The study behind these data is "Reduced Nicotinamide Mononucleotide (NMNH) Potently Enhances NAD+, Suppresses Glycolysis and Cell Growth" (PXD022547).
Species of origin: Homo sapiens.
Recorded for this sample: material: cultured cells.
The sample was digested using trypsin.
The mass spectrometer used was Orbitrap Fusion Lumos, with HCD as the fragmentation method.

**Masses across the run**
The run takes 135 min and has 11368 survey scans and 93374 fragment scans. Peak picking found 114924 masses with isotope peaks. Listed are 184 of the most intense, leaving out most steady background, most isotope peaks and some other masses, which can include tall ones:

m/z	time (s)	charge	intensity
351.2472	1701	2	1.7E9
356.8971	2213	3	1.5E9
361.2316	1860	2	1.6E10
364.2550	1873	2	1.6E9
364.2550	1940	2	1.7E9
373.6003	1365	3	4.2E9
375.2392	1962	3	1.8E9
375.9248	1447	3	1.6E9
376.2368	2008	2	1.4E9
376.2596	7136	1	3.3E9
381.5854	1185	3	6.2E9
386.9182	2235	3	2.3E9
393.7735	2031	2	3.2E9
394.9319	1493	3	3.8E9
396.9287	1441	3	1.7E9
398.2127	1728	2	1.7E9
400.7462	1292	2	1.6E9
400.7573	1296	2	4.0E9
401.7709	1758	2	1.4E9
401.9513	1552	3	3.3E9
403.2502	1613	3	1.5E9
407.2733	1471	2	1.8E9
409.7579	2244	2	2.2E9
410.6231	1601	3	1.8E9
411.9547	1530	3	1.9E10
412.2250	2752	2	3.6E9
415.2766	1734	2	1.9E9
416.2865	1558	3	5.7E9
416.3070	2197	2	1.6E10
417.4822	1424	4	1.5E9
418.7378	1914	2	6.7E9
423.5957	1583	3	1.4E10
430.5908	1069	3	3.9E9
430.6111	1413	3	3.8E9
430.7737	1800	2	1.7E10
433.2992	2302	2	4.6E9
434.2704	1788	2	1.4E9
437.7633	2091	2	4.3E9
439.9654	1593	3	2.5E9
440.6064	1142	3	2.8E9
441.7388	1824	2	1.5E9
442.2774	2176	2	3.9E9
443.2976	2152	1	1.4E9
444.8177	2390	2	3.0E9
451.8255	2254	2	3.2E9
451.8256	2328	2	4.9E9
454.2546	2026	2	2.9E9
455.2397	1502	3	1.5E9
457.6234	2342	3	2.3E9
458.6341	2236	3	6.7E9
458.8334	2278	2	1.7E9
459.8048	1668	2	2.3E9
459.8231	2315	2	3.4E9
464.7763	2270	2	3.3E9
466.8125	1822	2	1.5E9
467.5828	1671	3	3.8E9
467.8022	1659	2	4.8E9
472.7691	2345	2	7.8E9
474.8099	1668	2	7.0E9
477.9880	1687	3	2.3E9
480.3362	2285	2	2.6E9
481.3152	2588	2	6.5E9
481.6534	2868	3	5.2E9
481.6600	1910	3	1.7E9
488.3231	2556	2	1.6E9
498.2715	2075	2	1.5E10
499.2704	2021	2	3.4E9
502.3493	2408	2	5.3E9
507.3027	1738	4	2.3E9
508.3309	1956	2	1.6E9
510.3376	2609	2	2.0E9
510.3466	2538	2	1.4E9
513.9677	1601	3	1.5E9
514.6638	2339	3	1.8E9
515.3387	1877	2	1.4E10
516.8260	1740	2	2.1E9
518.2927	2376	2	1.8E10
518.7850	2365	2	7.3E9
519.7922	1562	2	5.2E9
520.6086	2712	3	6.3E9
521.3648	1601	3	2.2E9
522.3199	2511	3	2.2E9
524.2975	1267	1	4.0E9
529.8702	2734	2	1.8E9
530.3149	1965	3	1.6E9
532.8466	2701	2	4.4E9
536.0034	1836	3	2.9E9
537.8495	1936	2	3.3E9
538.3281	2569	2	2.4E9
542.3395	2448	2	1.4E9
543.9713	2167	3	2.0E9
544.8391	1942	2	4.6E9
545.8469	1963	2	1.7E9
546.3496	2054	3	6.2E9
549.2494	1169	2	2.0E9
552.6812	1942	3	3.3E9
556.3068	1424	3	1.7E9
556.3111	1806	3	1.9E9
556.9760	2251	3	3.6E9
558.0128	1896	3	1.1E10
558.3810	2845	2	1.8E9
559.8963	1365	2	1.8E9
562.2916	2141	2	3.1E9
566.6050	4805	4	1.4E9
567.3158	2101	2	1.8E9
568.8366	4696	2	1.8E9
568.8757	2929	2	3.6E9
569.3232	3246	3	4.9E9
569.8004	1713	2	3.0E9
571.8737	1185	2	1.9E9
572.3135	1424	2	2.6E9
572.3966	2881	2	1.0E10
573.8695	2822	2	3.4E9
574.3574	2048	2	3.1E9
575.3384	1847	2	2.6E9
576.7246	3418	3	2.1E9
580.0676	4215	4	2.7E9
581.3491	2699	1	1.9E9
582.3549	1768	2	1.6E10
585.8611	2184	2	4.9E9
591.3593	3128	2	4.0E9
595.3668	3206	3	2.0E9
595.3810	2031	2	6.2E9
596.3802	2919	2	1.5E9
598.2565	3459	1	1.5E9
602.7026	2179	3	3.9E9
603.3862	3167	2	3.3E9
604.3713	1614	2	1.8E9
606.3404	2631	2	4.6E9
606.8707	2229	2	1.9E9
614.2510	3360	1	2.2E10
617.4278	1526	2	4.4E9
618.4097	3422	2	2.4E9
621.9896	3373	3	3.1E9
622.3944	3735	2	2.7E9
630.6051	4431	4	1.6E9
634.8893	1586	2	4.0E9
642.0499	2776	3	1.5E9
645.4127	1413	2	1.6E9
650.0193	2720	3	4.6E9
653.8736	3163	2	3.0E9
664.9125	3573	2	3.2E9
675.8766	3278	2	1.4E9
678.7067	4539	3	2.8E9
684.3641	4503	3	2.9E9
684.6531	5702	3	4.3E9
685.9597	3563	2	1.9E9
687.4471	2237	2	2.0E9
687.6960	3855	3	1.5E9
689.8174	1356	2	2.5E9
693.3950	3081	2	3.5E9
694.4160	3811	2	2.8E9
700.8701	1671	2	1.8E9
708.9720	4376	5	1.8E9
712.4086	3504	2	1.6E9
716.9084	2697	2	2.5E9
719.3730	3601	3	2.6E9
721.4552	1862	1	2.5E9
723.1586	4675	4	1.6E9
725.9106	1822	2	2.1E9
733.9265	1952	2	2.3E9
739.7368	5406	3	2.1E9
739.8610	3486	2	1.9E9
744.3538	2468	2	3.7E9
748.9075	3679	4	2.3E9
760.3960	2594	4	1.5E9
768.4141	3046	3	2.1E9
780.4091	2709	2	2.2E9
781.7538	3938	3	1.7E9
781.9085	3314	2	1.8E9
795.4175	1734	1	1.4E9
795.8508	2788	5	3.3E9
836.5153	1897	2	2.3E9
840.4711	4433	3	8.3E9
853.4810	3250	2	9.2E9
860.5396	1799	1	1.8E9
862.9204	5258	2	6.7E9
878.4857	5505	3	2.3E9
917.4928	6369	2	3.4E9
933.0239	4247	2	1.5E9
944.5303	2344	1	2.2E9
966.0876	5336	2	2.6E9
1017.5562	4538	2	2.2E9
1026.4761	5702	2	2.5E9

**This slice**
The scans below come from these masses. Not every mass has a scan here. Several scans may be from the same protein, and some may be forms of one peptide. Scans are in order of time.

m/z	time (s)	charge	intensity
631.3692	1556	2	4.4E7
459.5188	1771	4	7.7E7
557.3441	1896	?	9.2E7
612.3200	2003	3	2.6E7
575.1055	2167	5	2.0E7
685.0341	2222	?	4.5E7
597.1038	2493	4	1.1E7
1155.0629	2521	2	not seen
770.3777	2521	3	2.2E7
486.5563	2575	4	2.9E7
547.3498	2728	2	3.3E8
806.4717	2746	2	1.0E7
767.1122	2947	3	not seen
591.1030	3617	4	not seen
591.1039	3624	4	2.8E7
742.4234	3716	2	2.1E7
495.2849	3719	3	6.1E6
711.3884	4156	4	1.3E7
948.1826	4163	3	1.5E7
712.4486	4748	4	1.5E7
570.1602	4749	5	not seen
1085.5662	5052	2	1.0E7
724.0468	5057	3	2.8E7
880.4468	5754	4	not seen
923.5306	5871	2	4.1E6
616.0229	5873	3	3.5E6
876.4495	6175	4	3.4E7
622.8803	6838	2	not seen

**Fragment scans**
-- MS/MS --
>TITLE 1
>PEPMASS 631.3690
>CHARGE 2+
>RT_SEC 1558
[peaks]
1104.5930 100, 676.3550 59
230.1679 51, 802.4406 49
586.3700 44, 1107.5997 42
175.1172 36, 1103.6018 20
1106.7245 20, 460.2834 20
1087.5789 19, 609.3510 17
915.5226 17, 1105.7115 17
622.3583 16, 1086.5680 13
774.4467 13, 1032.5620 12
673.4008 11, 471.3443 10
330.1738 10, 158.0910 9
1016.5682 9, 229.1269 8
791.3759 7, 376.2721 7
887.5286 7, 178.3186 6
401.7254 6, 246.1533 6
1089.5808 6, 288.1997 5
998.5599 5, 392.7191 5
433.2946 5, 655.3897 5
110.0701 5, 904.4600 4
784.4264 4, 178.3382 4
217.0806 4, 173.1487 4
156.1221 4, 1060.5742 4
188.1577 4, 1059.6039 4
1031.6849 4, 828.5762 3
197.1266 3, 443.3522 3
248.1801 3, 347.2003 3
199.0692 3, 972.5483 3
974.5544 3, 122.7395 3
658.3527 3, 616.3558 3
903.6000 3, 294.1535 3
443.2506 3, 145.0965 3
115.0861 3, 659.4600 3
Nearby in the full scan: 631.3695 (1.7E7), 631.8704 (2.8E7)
Peaks accounted for:
mz,ion
676.36,y6
230.17,intact tag
802.44,b5
586.37,b3
175.12,y1
460.28,y4
915.52,b6
622.36,precursor-H2O++
774.45,a5
673.40,b4
471.34,b2
330.17,y3-NH3
158.09,y1-NH3
1016.57,b7
229.13,y2-NH3
791.38,y7
887.53,a6
401.73,b5++
246.15,y2
998.56,b7-H2O
392.72,b5-H2O++
655.39,b4-H2O
904.46,y8
784.43,b5-H2O
217.08,internal-SE
443.35,a2
347.20,y3
199.07,internal-SE-H2O
First choice: (tmt)-KLDSELTAR (strong); alternatively K(tmt)LDSELTAR (very weak)

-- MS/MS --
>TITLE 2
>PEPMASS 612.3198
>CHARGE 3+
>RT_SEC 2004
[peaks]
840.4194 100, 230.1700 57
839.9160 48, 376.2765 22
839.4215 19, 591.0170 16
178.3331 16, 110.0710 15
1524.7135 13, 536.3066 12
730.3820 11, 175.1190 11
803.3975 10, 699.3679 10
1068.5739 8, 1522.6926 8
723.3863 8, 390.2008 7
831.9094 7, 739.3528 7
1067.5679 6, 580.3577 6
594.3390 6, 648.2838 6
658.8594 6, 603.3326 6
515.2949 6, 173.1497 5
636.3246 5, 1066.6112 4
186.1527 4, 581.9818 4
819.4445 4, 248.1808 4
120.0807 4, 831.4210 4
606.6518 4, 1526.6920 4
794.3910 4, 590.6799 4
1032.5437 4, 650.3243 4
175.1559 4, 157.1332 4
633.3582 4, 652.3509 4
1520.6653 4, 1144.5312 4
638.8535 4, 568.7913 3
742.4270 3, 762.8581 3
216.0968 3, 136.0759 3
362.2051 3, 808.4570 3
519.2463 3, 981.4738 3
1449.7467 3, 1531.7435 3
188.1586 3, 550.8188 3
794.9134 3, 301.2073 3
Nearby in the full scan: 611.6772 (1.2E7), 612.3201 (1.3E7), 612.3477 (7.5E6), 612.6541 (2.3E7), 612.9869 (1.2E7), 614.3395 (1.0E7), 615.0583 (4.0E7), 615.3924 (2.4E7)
Peaks accounted for:
mz,ion
230.17,intact tag
376.28,y1
536.31,y2
699.37,y3
723.39,y7++
390.20,b1
594.34,y5++
648.28,b3
658.86,y6++
606.65,precursor-NH3+++
650.32,b6++
568.79,b5++
136.08,imm(Y)
362.21,a1
519.25,b2
First choice: (tmt)-C(cam)EEMK(tmt)YC(cam)K(tmt) (very strong)

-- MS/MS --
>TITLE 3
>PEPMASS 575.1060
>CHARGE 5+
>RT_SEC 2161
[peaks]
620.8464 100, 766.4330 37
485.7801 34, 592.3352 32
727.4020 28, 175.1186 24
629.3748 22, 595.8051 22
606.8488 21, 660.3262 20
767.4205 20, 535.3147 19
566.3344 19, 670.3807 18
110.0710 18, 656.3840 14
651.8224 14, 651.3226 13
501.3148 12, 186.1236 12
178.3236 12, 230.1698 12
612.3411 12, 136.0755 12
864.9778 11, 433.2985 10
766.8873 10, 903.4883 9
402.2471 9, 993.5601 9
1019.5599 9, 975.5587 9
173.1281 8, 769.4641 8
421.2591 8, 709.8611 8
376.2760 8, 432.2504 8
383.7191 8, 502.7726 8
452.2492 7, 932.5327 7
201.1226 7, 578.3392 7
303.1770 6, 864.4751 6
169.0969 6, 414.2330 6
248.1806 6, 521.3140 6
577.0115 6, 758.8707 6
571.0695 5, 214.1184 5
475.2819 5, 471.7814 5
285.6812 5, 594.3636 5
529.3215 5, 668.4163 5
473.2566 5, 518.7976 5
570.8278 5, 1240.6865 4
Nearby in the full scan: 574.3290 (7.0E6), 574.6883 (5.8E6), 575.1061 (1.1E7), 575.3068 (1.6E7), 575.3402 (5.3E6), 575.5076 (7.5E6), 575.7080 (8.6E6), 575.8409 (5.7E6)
Peaks accounted for:
mz,ion
620.85,b10++
766.43,y6
485.78,b7++
592.34,b9++
727.40,b12++
175.12,y1
629.37,y5
595.81,y10++
660.33,y11++
535.31,b8++
670.38,b11++
110.07,imm(H)
651.82,y11-H2O++ iso1
651.32,y11-H2O++
501.31,y4
186.12,internal-VN-CO
230.17,intact tag
766.89,y13++
903.49,y7
402.25,y3
421.26,b6++
709.86,y12++
383.72,y6++
502.77,y8++
452.25,y7++
303.18,y2
214.12,internal-VN
473.26,b3
1240.69,b10
First choice: (tmt)-AGDRLVEVNGVNVEGETHHQVVQR (very strong)

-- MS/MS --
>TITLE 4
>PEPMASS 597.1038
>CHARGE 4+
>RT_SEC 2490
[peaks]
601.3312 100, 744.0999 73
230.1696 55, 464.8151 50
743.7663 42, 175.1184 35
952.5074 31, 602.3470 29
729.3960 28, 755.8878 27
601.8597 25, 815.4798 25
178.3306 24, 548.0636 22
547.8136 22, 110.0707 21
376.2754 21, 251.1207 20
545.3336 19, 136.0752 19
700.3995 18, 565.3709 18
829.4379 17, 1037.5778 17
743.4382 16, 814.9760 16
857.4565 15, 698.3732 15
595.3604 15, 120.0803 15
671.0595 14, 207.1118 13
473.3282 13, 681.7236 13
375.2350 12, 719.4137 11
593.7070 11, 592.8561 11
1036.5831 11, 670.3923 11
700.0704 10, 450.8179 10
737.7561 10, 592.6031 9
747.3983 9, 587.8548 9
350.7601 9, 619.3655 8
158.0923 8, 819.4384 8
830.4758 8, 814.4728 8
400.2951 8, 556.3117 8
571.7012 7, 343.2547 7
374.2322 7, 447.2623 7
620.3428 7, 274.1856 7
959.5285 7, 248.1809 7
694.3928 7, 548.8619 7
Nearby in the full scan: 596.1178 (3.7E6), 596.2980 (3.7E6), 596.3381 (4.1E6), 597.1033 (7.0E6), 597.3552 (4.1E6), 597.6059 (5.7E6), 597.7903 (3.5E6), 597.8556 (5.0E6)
Peaks accounted for:
mz,ion
601.33,y5
230.17,intact tag
464.82,b4++
175.12,y1
729.40,y11++
700.40,b13+++ iso1
857.46,internal-PASEK(tmt)D
671.06,b12+++
681.72,y14+++
375.24,y3
592.86,precursor-NH3++++
700.07,b13+++
737.76,b14+++
592.60,precursor-H2O++++
350.76,b2++
158.09,y1-NH3
400.30,b3++
343.25,b1
548.86,b6++
First choice: (tmt)-IK(tmt)VEPASEK(tmt)DPESLR (very strong)

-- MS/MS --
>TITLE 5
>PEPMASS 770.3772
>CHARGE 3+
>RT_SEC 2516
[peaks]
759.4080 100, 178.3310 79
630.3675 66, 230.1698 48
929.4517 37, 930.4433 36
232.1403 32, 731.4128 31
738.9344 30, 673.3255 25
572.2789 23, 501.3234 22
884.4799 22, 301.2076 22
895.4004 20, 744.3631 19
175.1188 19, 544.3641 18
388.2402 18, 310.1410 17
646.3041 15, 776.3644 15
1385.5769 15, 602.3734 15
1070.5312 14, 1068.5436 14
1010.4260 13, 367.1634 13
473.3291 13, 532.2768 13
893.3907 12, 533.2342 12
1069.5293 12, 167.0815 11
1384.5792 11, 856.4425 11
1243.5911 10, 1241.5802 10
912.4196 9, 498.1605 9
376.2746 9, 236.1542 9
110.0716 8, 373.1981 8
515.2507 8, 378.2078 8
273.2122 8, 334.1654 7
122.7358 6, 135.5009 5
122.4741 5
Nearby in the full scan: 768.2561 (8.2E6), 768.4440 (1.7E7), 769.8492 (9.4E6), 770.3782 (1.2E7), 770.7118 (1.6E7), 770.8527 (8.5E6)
Peaks accounted for:
mz,ion
759.41,b5
630.37,b4
230.17,intact tag
929.45,y10
232.14,y2
731.41,a5
673.33,y7
572.28,y6
501.32,b3
301.21,b1
744.36,y8
175.12,y1
388.24,b2
310.14,internal-PPD
602.37,a4
1068.54,b8
367.16,internal-PPDG
473.33,a3
1241.58,y14
912.42,y10-NH3
273.21,a1
First choice: (tmt)-ASLEEPPDGPSAGQATGPGEGR (very strong)

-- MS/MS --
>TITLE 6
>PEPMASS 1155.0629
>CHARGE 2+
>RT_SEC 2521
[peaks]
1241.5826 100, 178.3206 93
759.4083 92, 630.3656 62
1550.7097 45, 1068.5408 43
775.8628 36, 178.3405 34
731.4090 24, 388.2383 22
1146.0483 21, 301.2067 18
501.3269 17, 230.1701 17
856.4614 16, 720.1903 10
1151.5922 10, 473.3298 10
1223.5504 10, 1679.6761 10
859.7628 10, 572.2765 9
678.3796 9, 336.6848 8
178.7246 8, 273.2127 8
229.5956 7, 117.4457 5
Same neutral mass as scan 5, at another charge and at about the same time. Recurring here: scan 5's b1, b2, b3, b4, b5, b8, y6 and y14.
Peaks accounted for:
mz,ion
1241.58,y14
759.41,b5
630.37,b4
1550.71,y17
1068.54,b8
775.86,y17++
731.41,a5
388.24,b2
1146.05,precursor-H2O++
301.21,b1
501.33,b3
230.17,intact tag
856.46,b6
473.33,a3
572.28,y6
273.21,a1
First choice: (tmt)-ASLEEPPDGPSAGQATGPGEGR (strong)

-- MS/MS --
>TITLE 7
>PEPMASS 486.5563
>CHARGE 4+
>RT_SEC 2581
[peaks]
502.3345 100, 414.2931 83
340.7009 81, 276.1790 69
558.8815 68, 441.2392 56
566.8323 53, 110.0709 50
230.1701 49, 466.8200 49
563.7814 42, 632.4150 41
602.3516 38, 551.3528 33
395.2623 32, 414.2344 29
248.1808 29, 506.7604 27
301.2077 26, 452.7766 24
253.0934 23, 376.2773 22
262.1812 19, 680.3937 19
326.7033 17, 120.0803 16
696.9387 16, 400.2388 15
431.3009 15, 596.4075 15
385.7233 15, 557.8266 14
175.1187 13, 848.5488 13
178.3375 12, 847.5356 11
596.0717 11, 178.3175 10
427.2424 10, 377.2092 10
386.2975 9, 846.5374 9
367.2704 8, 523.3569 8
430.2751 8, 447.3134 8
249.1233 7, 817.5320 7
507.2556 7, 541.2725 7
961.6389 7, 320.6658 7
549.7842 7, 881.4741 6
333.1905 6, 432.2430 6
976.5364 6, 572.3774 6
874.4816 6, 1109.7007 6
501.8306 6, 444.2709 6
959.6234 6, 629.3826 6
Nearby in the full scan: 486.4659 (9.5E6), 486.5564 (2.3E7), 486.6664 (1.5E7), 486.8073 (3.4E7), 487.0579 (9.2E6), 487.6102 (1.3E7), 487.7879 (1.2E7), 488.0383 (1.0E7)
Peaks accounted for:
mz,ion
502.33,y5++
414.29,b2
340.70,b4++
276.18,b3++
558.88,y6++
110.07,imm(H)
230.17,intact tag
466.82,y4++
632.42,y7++
551.35,b3
414.23,b5++
301.21,b1
376.28,y1
680.39,b4
120.08,imm(F)
696.94,y8++
431.30,y3++
386.30,a2
367.27,y2++
523.36,a3
First choice: (tmt)-AIHEFLAAQK(tmt)K(tmt) (very strong)

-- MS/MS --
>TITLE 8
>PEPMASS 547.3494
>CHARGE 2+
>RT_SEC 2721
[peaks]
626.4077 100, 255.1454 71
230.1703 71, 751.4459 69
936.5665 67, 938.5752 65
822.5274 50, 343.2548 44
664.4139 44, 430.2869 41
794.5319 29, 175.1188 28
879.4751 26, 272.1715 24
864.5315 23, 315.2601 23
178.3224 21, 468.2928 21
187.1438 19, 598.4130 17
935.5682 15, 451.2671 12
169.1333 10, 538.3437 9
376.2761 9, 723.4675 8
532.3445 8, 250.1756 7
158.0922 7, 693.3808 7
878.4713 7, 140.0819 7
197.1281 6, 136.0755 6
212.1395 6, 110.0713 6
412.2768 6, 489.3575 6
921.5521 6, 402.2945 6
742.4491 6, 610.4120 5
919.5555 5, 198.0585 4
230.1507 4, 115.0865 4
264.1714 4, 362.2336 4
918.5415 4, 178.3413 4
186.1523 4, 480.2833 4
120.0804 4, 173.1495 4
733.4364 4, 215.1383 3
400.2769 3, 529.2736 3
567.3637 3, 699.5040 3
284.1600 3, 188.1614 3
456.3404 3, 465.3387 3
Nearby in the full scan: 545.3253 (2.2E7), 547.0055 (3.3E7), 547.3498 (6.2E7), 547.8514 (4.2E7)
Peaks accounted for:
mz,ion
626.41,b4
255.15,y2-NH3
230.17,intact tag
751.45,y7
822.53,b6
343.25,b1
664.41,y6
430.29,b2
794.53,a6
175.12,y1
272.17,y2
315.26,a1
468.29,y4
598.41,a4
451.27,y4-NH3
169.13,internal-PV-CO
538.34,precursor-H2O++
158.09,y1-NH3
197.13,internal-PV
412.28,b2-H2O
402.29,a2
733.44,y7-H2O
567.36,y5
284.16,internal-SPV
First choice: (tmt)-LSPVPVPR (very strong)

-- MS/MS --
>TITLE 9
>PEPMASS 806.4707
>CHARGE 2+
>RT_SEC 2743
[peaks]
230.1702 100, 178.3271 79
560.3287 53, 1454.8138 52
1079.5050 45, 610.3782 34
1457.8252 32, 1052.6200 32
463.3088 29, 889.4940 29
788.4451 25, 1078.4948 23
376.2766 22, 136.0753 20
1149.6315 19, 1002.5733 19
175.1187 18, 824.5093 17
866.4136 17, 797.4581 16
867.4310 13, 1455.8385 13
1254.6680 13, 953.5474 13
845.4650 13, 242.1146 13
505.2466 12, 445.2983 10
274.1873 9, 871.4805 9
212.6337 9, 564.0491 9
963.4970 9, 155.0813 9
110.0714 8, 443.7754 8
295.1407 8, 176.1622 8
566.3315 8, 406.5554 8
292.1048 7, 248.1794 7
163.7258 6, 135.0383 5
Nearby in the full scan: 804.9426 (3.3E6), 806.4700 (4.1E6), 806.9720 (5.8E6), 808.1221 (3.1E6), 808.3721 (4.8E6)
Peaks accounted for:
mz,ion
230.17,intact tag
560.33,b3
610.38,y3
1052.62,y7
463.31,y2
889.49,b6
788.45,b5
376.28,y1
1149.63,b8
1002.57,b7
824.51,y5
797.46,precursor-H2O++
1254.67,y9
953.55,y6
445.30,b2
871.48,b6-H2O
First choice: K(tmt)SDVETIFSK(tmt) (moderate); alternatively (tmt)-KSDVETIFSK(tmt) (very weak)

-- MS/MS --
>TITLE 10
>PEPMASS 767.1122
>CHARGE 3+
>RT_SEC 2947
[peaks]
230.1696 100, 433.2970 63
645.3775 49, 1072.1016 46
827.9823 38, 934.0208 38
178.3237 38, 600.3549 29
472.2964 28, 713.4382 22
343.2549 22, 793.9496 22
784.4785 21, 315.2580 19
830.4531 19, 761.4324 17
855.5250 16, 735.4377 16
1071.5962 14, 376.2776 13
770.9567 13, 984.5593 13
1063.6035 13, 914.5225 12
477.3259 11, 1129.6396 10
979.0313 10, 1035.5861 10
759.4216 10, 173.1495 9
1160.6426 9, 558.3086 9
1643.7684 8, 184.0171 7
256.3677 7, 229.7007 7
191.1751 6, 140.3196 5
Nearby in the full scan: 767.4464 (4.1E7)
Peaks accounted for:
mz,ion
230.17,intact tag
433.30,y2
645.38,y4
827.98,b11++
934.02,b13++
600.35,b3
472.30,b2
713.44,b4
343.25,b1
793.95,y11++
784.48,b5
315.26,a1
830.45,y6
761.43,precursor-NH3+++
855.53,b6
735.44,b9++
376.28,y1
770.96,b10++
984.56,b7
914.52,y13++
979.03,y14++
759.42,y5
First choice: (tmt)-LEQIAAEQK(tmt)ANPDGK(tmt) (very strong)

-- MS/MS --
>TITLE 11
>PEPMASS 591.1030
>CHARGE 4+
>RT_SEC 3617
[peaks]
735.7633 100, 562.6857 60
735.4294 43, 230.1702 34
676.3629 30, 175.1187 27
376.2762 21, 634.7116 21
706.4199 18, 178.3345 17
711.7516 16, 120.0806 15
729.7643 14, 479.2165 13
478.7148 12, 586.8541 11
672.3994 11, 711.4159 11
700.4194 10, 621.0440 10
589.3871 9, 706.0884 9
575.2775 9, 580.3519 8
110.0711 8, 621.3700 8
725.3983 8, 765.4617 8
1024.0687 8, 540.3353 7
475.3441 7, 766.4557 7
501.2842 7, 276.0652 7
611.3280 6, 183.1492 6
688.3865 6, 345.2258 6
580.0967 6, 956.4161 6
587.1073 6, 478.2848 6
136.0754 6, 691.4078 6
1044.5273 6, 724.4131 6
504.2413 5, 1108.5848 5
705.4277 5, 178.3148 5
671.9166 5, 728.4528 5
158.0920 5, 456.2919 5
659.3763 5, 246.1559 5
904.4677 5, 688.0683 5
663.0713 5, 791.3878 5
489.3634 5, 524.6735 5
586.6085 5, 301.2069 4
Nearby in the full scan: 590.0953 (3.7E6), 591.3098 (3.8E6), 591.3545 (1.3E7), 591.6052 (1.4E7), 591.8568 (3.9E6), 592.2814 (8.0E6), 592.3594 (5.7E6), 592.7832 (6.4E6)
Against scan 1, this peptide measures about 1099.66 Da heavier. Recurring here: that scan's y1, y2, y6, y7 and y8.
Peaks accounted for:
mz,ion
562.69,b9+++
230.17,intact tag
676.36,y6
175.12,y1
634.71,b11+++
706.42,b13+++ iso1
729.76,b14+++
586.85,precursor-NH3++++
672.40,b12+++
621.04,y12+++
706.09,b13+++
725.40,b5-H2O
540.34,y10+++
501.28,b3
587.11,precursor-NH3++++ iso1
158.09,y1-NH3
246.16,y2
904.47,y8
791.39,y7
586.61,precursor-H2O++++
301.21,b1
First choice: (tmt)-AAELEK(tmt)K(tmt)LDSELTAR (very strong)

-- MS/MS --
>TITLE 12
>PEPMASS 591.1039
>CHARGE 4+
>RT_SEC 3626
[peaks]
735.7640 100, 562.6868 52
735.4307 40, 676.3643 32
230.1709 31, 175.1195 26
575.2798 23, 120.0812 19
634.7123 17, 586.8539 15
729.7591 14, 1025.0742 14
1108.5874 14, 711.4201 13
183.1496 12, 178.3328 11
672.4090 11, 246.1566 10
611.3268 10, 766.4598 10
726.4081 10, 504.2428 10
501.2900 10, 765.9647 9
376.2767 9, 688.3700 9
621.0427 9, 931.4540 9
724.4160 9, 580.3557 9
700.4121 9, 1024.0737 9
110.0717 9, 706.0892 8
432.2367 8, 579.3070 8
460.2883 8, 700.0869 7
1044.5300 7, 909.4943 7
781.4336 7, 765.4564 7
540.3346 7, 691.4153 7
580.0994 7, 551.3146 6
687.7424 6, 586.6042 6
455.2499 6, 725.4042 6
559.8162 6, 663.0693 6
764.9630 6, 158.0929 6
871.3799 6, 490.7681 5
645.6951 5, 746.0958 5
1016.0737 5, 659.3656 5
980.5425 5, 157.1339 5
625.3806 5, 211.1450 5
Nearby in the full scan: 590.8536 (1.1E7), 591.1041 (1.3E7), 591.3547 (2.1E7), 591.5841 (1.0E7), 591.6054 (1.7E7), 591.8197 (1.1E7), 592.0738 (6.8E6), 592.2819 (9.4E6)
Same precursor as scan 11 and at about the same time. The peaks in common include that scan's b12+++, b13+++, b14+++, y1, y2, y6, y10+++ and y12+++.
Peaks accounted for:
mz,ion
562.69,b9+++
676.36,y6
230.17,intact tag
175.12,y1
634.71,b11+++
586.85,precursor-NH3++++
729.76,b14+++
672.41,b12+++
246.16,y2
501.29,b3
621.04,y12+++
706.09,b13+++
460.29,y4
540.33,y10+++
687.74,y14+++
586.60,precursor-H2O++++
725.40,b5-H2O
158.09,y1-NH3
First choice: (tmt)-AAELEK(tmt)K(tmt)LDSELTAR (very strong)

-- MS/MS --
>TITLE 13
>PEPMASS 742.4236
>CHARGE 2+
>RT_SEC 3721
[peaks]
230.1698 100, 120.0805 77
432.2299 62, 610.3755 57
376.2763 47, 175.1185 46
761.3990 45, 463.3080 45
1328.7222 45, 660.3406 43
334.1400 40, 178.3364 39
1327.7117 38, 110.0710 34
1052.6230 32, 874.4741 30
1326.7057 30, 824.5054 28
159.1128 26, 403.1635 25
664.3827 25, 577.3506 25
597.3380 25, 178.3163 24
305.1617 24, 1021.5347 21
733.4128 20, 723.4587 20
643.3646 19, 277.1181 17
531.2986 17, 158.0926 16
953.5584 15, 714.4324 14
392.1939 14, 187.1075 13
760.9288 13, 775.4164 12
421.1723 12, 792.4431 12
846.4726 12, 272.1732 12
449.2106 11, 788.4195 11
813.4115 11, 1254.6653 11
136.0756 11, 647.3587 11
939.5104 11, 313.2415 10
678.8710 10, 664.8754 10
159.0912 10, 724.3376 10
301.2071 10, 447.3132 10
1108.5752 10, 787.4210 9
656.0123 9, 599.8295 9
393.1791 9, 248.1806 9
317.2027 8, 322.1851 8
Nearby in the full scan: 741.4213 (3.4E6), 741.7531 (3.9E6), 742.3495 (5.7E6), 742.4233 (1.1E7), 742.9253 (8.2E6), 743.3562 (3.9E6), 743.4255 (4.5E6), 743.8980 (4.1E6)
Peaks accounted for:
mz,ion
230.17,intact tag
120.08,imm(F)
432.23,b2
610.38,y3
376.28,y1
463.31,y2
660.34,b4
1052.62,y7
874.47,b6
824.51,y5
1021.53,b7
733.41,precursor-H2O++
723.46,y4
531.30,b3
953.56,y6
846.47,a6
1108.58,b8
317.20,b1
First choice: (tmt)-SDVETIFSK(tmt) (very strong)

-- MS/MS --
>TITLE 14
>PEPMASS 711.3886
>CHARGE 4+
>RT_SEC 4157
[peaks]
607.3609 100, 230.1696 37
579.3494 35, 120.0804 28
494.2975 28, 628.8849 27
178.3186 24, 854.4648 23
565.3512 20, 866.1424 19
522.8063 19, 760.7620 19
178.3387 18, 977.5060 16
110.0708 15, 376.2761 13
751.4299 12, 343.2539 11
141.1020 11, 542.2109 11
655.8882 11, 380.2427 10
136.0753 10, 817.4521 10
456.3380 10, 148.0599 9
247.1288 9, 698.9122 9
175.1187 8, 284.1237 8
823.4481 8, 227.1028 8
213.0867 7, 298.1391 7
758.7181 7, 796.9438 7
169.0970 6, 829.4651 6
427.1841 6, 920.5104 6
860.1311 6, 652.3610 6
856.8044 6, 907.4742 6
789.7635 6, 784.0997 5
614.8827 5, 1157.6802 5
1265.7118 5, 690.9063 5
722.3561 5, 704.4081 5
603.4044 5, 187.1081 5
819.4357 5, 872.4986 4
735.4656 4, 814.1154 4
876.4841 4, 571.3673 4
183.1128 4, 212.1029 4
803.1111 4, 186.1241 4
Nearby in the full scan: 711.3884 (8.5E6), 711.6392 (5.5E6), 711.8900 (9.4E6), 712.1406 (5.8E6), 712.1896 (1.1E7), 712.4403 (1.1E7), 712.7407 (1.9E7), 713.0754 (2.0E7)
Peaks accounted for:
mz,ion
607.36,b8++
230.17,intact tag
120.08,imm(F)
854.46,b13++
866.14,b19+++
760.76,b16+++
343.25,b1
655.89,b9++
456.34,b2
148.06,y1
247.13,y2
284.12,internal-PAD
823.45,b18+++
796.94,b12++
789.76,b17+++
603.40,b3
First choice: (tmt)-LIFPERIDPNPADSQK(tmt)STQVE (very strong)

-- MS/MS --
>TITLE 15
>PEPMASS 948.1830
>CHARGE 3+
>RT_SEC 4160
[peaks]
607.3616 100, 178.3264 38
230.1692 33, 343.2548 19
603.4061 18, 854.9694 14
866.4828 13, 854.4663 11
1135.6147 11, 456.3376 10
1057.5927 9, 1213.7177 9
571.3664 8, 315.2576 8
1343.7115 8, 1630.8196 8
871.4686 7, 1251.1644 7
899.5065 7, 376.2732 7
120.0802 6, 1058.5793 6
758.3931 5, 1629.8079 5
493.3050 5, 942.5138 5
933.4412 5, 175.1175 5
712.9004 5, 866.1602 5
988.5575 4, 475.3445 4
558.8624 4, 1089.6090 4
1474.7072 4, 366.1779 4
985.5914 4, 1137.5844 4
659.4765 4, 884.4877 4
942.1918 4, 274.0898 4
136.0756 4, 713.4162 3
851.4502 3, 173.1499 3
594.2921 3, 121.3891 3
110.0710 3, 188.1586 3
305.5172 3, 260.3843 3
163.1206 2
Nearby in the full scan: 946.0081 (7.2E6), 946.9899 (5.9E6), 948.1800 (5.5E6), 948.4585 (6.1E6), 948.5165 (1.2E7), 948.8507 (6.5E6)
The same neutral mass as scan 14, in a different charge state and at about the same time. Shared peaks include scan 14's b1, b2, b3, b8++ and b13++.
Peaks accounted for:
mz,ion
607.36,b8++
230.17,intact tag
343.25,b1
603.41,b3
854.97,b13++ iso1
854.47,b13++
1135.61,y8
456.34,b2
1213.72,b8
315.26,a1
1630.82,y13 iso1
120.08,imm(F)
1629.81,y13
493.31,b6++
942.51,precursor-NH3+++
712.90,b10++
985.59,b6
942.19,precursor-H2O+++
First choice: (tmt)-LIFPERIDPNPADSQK(tmt)STQVE (strong)

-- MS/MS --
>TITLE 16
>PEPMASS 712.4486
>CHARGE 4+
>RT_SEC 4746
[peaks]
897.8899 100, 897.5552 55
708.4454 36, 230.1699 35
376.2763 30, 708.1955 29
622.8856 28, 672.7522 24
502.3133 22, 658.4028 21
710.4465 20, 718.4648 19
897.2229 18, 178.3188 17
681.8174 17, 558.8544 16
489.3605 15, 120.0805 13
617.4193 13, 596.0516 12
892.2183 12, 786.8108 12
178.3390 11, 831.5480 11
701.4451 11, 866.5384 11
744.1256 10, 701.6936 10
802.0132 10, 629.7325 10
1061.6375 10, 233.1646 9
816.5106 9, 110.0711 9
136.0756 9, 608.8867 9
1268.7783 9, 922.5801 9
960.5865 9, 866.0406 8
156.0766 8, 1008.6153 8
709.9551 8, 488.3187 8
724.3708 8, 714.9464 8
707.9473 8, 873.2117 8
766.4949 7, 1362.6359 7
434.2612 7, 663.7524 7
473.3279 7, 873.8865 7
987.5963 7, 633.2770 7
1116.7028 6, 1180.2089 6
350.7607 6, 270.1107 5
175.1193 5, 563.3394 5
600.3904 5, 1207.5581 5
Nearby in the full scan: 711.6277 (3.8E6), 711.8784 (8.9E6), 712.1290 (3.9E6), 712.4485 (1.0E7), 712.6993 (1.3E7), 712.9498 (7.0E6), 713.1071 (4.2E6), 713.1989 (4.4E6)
Peaks accounted for:
mz,ion
708.45,precursor-NH3++++ iso1
230.17,intact tag
376.28,y1
708.20,precursor-NH3++++
622.89,b7++
672.75,b12+++
502.31,b5++
658.40,b8++
710.45,b13+++
718.46,y4
558.85,b6++
489.36,y2
617.42,y3
596.05,b10+++
786.81,b15+++
831.55,y5
701.45,y4-NH3
866.54,y11++ iso1
744.13,b14+++
802.01,y10++
629.73,b11+++
1061.64,y7
922.58,y12++
960.59,y6
866.04,y11++
1008.62,b12++
709.96,y8++
714.95,b9++
707.95,precursor-H2O++++
766.49,y9++
1116.70,b6
350.76,b2++
600.39,y3-NH3
First choice: (tmt)-LK(tmt)SSELQAIK(tmt)TELTQIK(tmt) (very strong)

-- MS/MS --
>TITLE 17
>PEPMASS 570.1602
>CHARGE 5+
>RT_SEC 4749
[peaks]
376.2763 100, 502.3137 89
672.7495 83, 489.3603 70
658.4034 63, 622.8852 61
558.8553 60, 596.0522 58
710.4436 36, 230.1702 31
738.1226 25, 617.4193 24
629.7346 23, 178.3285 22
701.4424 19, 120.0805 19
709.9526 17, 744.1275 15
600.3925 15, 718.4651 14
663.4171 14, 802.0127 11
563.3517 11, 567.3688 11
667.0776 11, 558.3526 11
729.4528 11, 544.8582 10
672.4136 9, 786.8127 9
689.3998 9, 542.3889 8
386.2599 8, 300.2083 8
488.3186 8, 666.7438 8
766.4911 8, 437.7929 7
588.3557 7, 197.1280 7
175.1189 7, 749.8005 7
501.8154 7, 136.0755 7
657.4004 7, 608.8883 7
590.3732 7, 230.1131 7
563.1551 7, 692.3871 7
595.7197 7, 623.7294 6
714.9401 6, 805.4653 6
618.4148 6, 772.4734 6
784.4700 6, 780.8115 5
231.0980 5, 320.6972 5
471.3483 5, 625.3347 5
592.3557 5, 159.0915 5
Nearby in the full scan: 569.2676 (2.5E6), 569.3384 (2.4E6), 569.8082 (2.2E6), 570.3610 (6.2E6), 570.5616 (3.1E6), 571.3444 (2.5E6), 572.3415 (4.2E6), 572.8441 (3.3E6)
Same neutral mass as scan 16, at another charge and at about the same time. The peaks in common include that scan's b15+++, y1, y2, y3, y4, y8++, y9++ and y10++.
Peaks accounted for:
mz,ion
376.28,y1
502.31,b5++
672.75,b12+++
489.36,y2
658.40,b8++
622.89,b7++
558.86,b6++
596.05,b10+++
710.44,b13+++
230.17,intact tag
617.42,y3
629.73,b11+++
701.44,y4-NH3
709.95,y8++
744.13,b14+++
600.39,y3-NH3
718.47,y4
802.01,y10++
786.81,b15+++
542.39,internal-AIK(tmt)
766.49,y9++
437.79,b4++
588.36,internal-K(tmt)TE
230.11,internal-TQ
714.94,b9++
231.10,internal-TE
471.35,y2-H2O
First choice: (tmt)-LK(tmt)SSELQAIK(tmt)TELTQIK(tmt) (very strong)

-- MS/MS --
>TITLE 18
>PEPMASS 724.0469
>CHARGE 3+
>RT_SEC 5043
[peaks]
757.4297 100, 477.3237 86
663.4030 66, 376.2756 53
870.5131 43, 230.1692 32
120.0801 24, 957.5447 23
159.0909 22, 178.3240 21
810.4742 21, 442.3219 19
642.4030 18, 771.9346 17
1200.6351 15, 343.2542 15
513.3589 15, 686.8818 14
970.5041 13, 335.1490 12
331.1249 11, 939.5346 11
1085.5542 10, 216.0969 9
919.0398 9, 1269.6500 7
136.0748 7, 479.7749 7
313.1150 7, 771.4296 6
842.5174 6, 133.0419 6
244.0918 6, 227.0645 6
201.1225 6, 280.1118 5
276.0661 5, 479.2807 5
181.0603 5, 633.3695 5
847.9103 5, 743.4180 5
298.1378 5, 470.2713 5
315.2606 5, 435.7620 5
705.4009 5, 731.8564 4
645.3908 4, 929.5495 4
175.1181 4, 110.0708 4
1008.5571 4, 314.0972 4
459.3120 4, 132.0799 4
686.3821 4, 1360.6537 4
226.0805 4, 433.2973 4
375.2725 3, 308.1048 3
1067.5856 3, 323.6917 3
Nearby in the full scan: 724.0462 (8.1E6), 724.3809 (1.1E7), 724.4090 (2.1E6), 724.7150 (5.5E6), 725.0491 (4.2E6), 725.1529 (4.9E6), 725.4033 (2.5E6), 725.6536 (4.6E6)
Peaks accounted for:
mz,ion
757.43,b5
477.32,y2
663.40,y3
376.28,y1
870.51,b6
230.17,intact tag
120.08,imm(F)
957.54,b7
159.09,imm(W)
810.47,y4
442.32,b2
642.40,b4
1200.64,b9
343.25,b1
513.36,b3
970.50,y5
331.12,internal-SQD
939.53,b7-H2O
216.10,internal-SQ
313.12,internal-SQD-H2O
842.52,a6
133.04,imm(C(cam))
244.09,internal-QD
201.12,internal-LS
280.11,internal-C(cam)F-CO
276.07,internal-DC(cam)
315.26,a1
645.39,y3-H2O
929.55,a7
459.31,y2-H2O
1360.65,b10
308.10,internal-C(cam)F
1067.59,b8-H2O
323.69,y3-NH3++
First choice: (tmt)-LVAEDLSQDC(cam)FWTK(tmt) (very strong)

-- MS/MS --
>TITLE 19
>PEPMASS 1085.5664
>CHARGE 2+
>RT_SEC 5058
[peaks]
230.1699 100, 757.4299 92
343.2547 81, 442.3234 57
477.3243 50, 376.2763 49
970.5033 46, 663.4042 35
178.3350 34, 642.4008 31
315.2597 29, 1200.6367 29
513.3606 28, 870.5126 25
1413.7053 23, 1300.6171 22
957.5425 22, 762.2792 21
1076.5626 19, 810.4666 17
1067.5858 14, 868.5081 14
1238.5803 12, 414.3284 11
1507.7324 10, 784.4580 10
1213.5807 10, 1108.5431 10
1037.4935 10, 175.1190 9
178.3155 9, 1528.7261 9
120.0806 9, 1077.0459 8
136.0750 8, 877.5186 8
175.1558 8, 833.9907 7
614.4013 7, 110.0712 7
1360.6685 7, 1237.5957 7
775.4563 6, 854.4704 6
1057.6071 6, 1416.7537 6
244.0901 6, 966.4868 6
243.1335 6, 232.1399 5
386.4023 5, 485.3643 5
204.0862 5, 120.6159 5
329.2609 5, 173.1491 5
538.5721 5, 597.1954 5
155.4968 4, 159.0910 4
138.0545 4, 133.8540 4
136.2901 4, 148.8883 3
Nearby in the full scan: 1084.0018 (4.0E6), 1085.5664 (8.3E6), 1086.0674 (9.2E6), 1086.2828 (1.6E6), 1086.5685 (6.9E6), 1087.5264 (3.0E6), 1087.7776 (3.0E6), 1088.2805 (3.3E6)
The same neutral mass as scan 18, in a different charge state and at about the same time. The peaks in common include that scan's b7, b9, b10, y1, y2, y3, y4 and y5.
Peaks accounted for:
mz,ion
230.17,intact tag
757.43,b5
343.25,b1
442.32,b2
477.32,y2
376.28,y1
970.50,y5
663.40,y3
642.40,b4
315.26,a1
1200.64,b9
513.36,b3
870.51,b6
1413.71,y9
1300.62,y8
957.54,b7
1076.56,precursor-H2O++
810.47,y4
1067.59,b8-H2O
414.33,a2
1507.73,b11
1213.58,y7
1528.73,y10
120.08,imm(F)
1077.05,precursor-NH3++
1360.67,b10
485.36,a3
159.09,imm(W)
First choice: (tmt)-LVAEDLSQDC(cam)FWTK(tmt) (very strong)

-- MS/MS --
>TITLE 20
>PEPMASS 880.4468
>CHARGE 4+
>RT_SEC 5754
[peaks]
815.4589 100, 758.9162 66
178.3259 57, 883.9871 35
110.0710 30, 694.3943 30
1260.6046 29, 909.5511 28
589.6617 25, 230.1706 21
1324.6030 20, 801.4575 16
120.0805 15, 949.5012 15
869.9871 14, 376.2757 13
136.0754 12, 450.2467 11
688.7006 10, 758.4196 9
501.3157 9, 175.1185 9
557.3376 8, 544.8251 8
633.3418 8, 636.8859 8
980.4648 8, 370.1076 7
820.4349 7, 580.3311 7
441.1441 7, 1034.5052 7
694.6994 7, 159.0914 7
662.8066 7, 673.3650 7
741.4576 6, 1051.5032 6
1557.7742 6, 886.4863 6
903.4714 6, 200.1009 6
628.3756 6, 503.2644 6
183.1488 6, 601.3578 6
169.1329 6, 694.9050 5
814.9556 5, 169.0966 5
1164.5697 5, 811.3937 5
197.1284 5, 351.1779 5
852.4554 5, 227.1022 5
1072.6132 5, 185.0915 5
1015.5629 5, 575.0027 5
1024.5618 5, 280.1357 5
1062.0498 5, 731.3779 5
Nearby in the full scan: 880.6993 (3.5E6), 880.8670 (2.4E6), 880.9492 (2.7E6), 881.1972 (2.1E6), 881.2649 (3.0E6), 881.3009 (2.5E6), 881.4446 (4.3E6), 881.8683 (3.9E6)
Peaks accounted for:
mz,ion
815.46,b11++
758.92,b10++
883.99,b12++
110.07,imm(H)
694.39,b9++
1260.60,y11-CH4SO
589.66,b12+++
230.17,intact tag
1324.60,y11
120.08,imm(F)
949.50,b13++
501.32,y4
175.12,y1
544.83,b6++
633.34,b13+++
636.89,b8++
820.43,y7
1034.51,y9-CH4SO
694.70,b15+++
662.81,y11++
673.37,y6
1557.77,b24-H2O++
903.47,y8-CH4SO
628.38,b8-NH3++
503.26,b3
601.36,b7++
811.39,y14++
227.10,internal-PE
185.09,internal-PS
731.38,b5
First choice: (tmt)-SADVEK(tmt)LADELHMPSLPEMM(ox)FGDNVLR (weak); alternatively (tmt)-SADVEK(tmt)LADELHMPSLPEM(ox)MFGDNVLR (weak)

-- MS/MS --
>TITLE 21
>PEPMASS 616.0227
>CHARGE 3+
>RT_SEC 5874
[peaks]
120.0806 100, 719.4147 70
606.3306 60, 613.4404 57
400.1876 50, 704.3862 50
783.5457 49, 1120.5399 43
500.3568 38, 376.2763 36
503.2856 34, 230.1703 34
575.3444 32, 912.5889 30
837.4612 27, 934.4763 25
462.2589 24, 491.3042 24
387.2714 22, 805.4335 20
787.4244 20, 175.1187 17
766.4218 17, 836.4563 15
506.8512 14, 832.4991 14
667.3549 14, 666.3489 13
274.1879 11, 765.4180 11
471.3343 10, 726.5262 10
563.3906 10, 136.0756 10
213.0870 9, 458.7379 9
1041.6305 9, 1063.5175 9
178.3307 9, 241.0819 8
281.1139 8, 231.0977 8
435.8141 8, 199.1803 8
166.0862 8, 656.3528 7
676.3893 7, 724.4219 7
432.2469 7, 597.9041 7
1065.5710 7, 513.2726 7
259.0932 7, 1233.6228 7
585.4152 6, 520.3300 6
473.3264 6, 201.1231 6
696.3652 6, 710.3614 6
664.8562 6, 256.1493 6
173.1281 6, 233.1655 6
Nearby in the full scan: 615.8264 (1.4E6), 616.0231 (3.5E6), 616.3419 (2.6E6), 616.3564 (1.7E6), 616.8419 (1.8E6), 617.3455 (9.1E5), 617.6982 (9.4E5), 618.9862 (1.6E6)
Peaks accounted for:
mz,ion
613.44,y5
704.39,b4
783.55,y7
1120.54,b8
500.36,y4
230.17,intact tag
575.34,b3
912.59,y8
934.48,b6
462.26,b2
387.27,y3
805.43,b5
787.42,b5-H2O
175.12,y1
274.19,y2
726.53,y6
1041.63,y9
1063.52,b7
676.39,a4
1233.62,b9
First choice: (tmt)-TMLETEEGILLLVR (very strong)

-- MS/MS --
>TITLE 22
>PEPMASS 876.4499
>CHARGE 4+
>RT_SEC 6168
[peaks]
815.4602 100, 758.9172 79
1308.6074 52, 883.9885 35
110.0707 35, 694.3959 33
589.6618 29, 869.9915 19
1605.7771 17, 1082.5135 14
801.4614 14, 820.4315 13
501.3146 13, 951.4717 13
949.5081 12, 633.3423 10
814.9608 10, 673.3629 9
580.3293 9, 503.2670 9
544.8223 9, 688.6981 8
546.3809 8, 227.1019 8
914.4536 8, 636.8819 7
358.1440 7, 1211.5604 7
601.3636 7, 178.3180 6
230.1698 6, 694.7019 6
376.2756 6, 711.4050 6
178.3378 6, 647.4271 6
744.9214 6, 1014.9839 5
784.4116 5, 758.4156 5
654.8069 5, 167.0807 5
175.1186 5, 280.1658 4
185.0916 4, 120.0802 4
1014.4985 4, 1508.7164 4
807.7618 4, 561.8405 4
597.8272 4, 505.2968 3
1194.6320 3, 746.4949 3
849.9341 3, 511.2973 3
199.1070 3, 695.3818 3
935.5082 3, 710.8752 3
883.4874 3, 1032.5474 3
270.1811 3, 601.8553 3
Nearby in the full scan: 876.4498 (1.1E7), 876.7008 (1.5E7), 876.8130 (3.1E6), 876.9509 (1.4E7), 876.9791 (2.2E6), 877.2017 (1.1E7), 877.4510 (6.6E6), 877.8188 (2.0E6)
Peaks accounted for:
mz,ion
815.46,b11++
758.92,b10++
1308.61,y11
883.99,b12++
110.07,imm(H)
694.40,b9++
589.66,b12+++
1605.78,y14
1082.51,y9
820.43,y7
501.31,y4
951.47,y8
949.51,b13++
633.34,b13+++
673.36,y6
503.27,b3
544.82,b6++
227.10,internal-PE
636.88,b8++
358.14,internal-PEM
1211.56,y10
601.36,b7++
230.17,intact tag
694.70,b15+++
654.81,y11++
167.08,internal-PS-H2O
175.12,y1
185.09,internal-PS
120.08,imm(F)
1508.72,y13
807.76,b18+++
199.11,internal-PE-CO
1032.55,b15-H2O++
First choice: (tmt)-SADVEK(tmt)LADELHMPSLPEMMFGDNVLR (very strong)

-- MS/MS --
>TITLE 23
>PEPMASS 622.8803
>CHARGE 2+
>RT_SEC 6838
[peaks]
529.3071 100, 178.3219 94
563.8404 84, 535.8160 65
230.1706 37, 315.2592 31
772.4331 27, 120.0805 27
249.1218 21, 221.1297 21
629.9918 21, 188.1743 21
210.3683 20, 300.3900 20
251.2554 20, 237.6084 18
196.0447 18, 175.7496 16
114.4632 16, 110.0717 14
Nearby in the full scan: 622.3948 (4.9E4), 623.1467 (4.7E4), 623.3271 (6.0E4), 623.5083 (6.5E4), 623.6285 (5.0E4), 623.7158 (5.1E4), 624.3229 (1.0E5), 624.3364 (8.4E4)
Peaks accounted for: none
First choice: no confident match

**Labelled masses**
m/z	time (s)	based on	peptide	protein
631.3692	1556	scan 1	(tmt)-KLDSELTAR (site uncertain)	DIAPH1
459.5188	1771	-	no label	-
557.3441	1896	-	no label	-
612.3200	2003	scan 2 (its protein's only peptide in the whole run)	(tmt)-C(cam)EEMK(tmt)YC(cam)K(tmt)	MLKL (rests on one peptide)
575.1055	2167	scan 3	(tmt)-AGDRLVEVNGVNVEGETHHQVVQR	NHERF2
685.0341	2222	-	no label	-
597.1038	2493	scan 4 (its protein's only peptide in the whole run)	(tmt)-IK(tmt)VEPASEK(tmt)DPESLR	ETV3 (rests on one peptide)
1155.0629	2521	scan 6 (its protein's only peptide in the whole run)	(tmt)-ASLEEPPDGPSAGQATGPGEGR	PTDSS2 (rests on one peptide)
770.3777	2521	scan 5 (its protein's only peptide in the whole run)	(tmt)-ASLEEPPDGPSAGQATGPGEGR	PTDSS2 (rests on one peptide)
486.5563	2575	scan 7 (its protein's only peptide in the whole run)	(tmt)-AIHEFLAAQK(tmt)K(tmt)	BOD1 (rests on one peptide)
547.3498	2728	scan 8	(tmt)-LSPVPVPR	RALY
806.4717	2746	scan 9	K(tmt)SDVETIFSK(tmt) (site uncertain)	RALY
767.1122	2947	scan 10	(tmt)-LEQIAAEQK(tmt)ANPDGK(tmt)	RALY
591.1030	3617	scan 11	(tmt)-AAELEK(tmt)K(tmt)LDSELTAR	DIAPH1
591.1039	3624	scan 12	(tmt)-AAELEK(tmt)K(tmt)LDSELTAR	DIAPH1
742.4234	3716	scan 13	(tmt)-SDVETIFSK(tmt)	RALY
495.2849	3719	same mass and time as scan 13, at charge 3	(tmt)-SDVETIFSK(tmt)	RALY
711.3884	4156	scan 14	(tmt)-LIFPERIDPNPADSQK(tmt)STQVE	TIPRL
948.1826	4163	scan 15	(tmt)-LIFPERIDPNPADSQK(tmt)STQVE	TIPRL
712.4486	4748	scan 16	(tmt)-LK(tmt)SSELQAIK(tmt)TELTQIK(tmt)	RALY
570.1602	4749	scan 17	(tmt)-LK(tmt)SSELQAIK(tmt)TELTQIK(tmt)	RALY
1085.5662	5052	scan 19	(tmt)-LVAEDLSQDC(cam)FWTK(tmt)	DIAPH1
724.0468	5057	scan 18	(tmt)-LVAEDLSQDC(cam)FWTK(tmt)	DIAPH1
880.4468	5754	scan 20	(tmt)-SADVEK(tmt)LADELHMPSLPEMM(ox)FGDNVLR (site uncertain)	TIPRL
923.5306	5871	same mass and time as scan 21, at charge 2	(tmt)-TMLETEEGILLLVR	DIAPH1
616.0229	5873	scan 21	(tmt)-TMLETEEGILLLVR	DIAPH1
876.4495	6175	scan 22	(tmt)-SADVEK(tmt)LADELHMPSLPEMMFGDNVLR	TIPRL
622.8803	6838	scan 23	no label	-

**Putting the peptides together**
- Scans 1, 11, 12, 18, 19 and 21: 4 peptides of Protein diaphanous homolog 1 (DIAPH1, O60610). These scans cover residues 233-246, 481-495 and 787-800 of its 1272 residues.
- Scans 8, 9, 10, 13, 16 and 17: 5 peptides of RNA-binding protein Raly (RALY, Q9UKM9). These scans cover residues 35-44, 134-141, 182-198 and 208-222 of its 306 residues.
- Scans 14, 15, 20 and 22: 2 peptides of TIP41-like protein (TIPRL, O75663). These scans cover residues 30-56 and 252-272 of its 272 residues.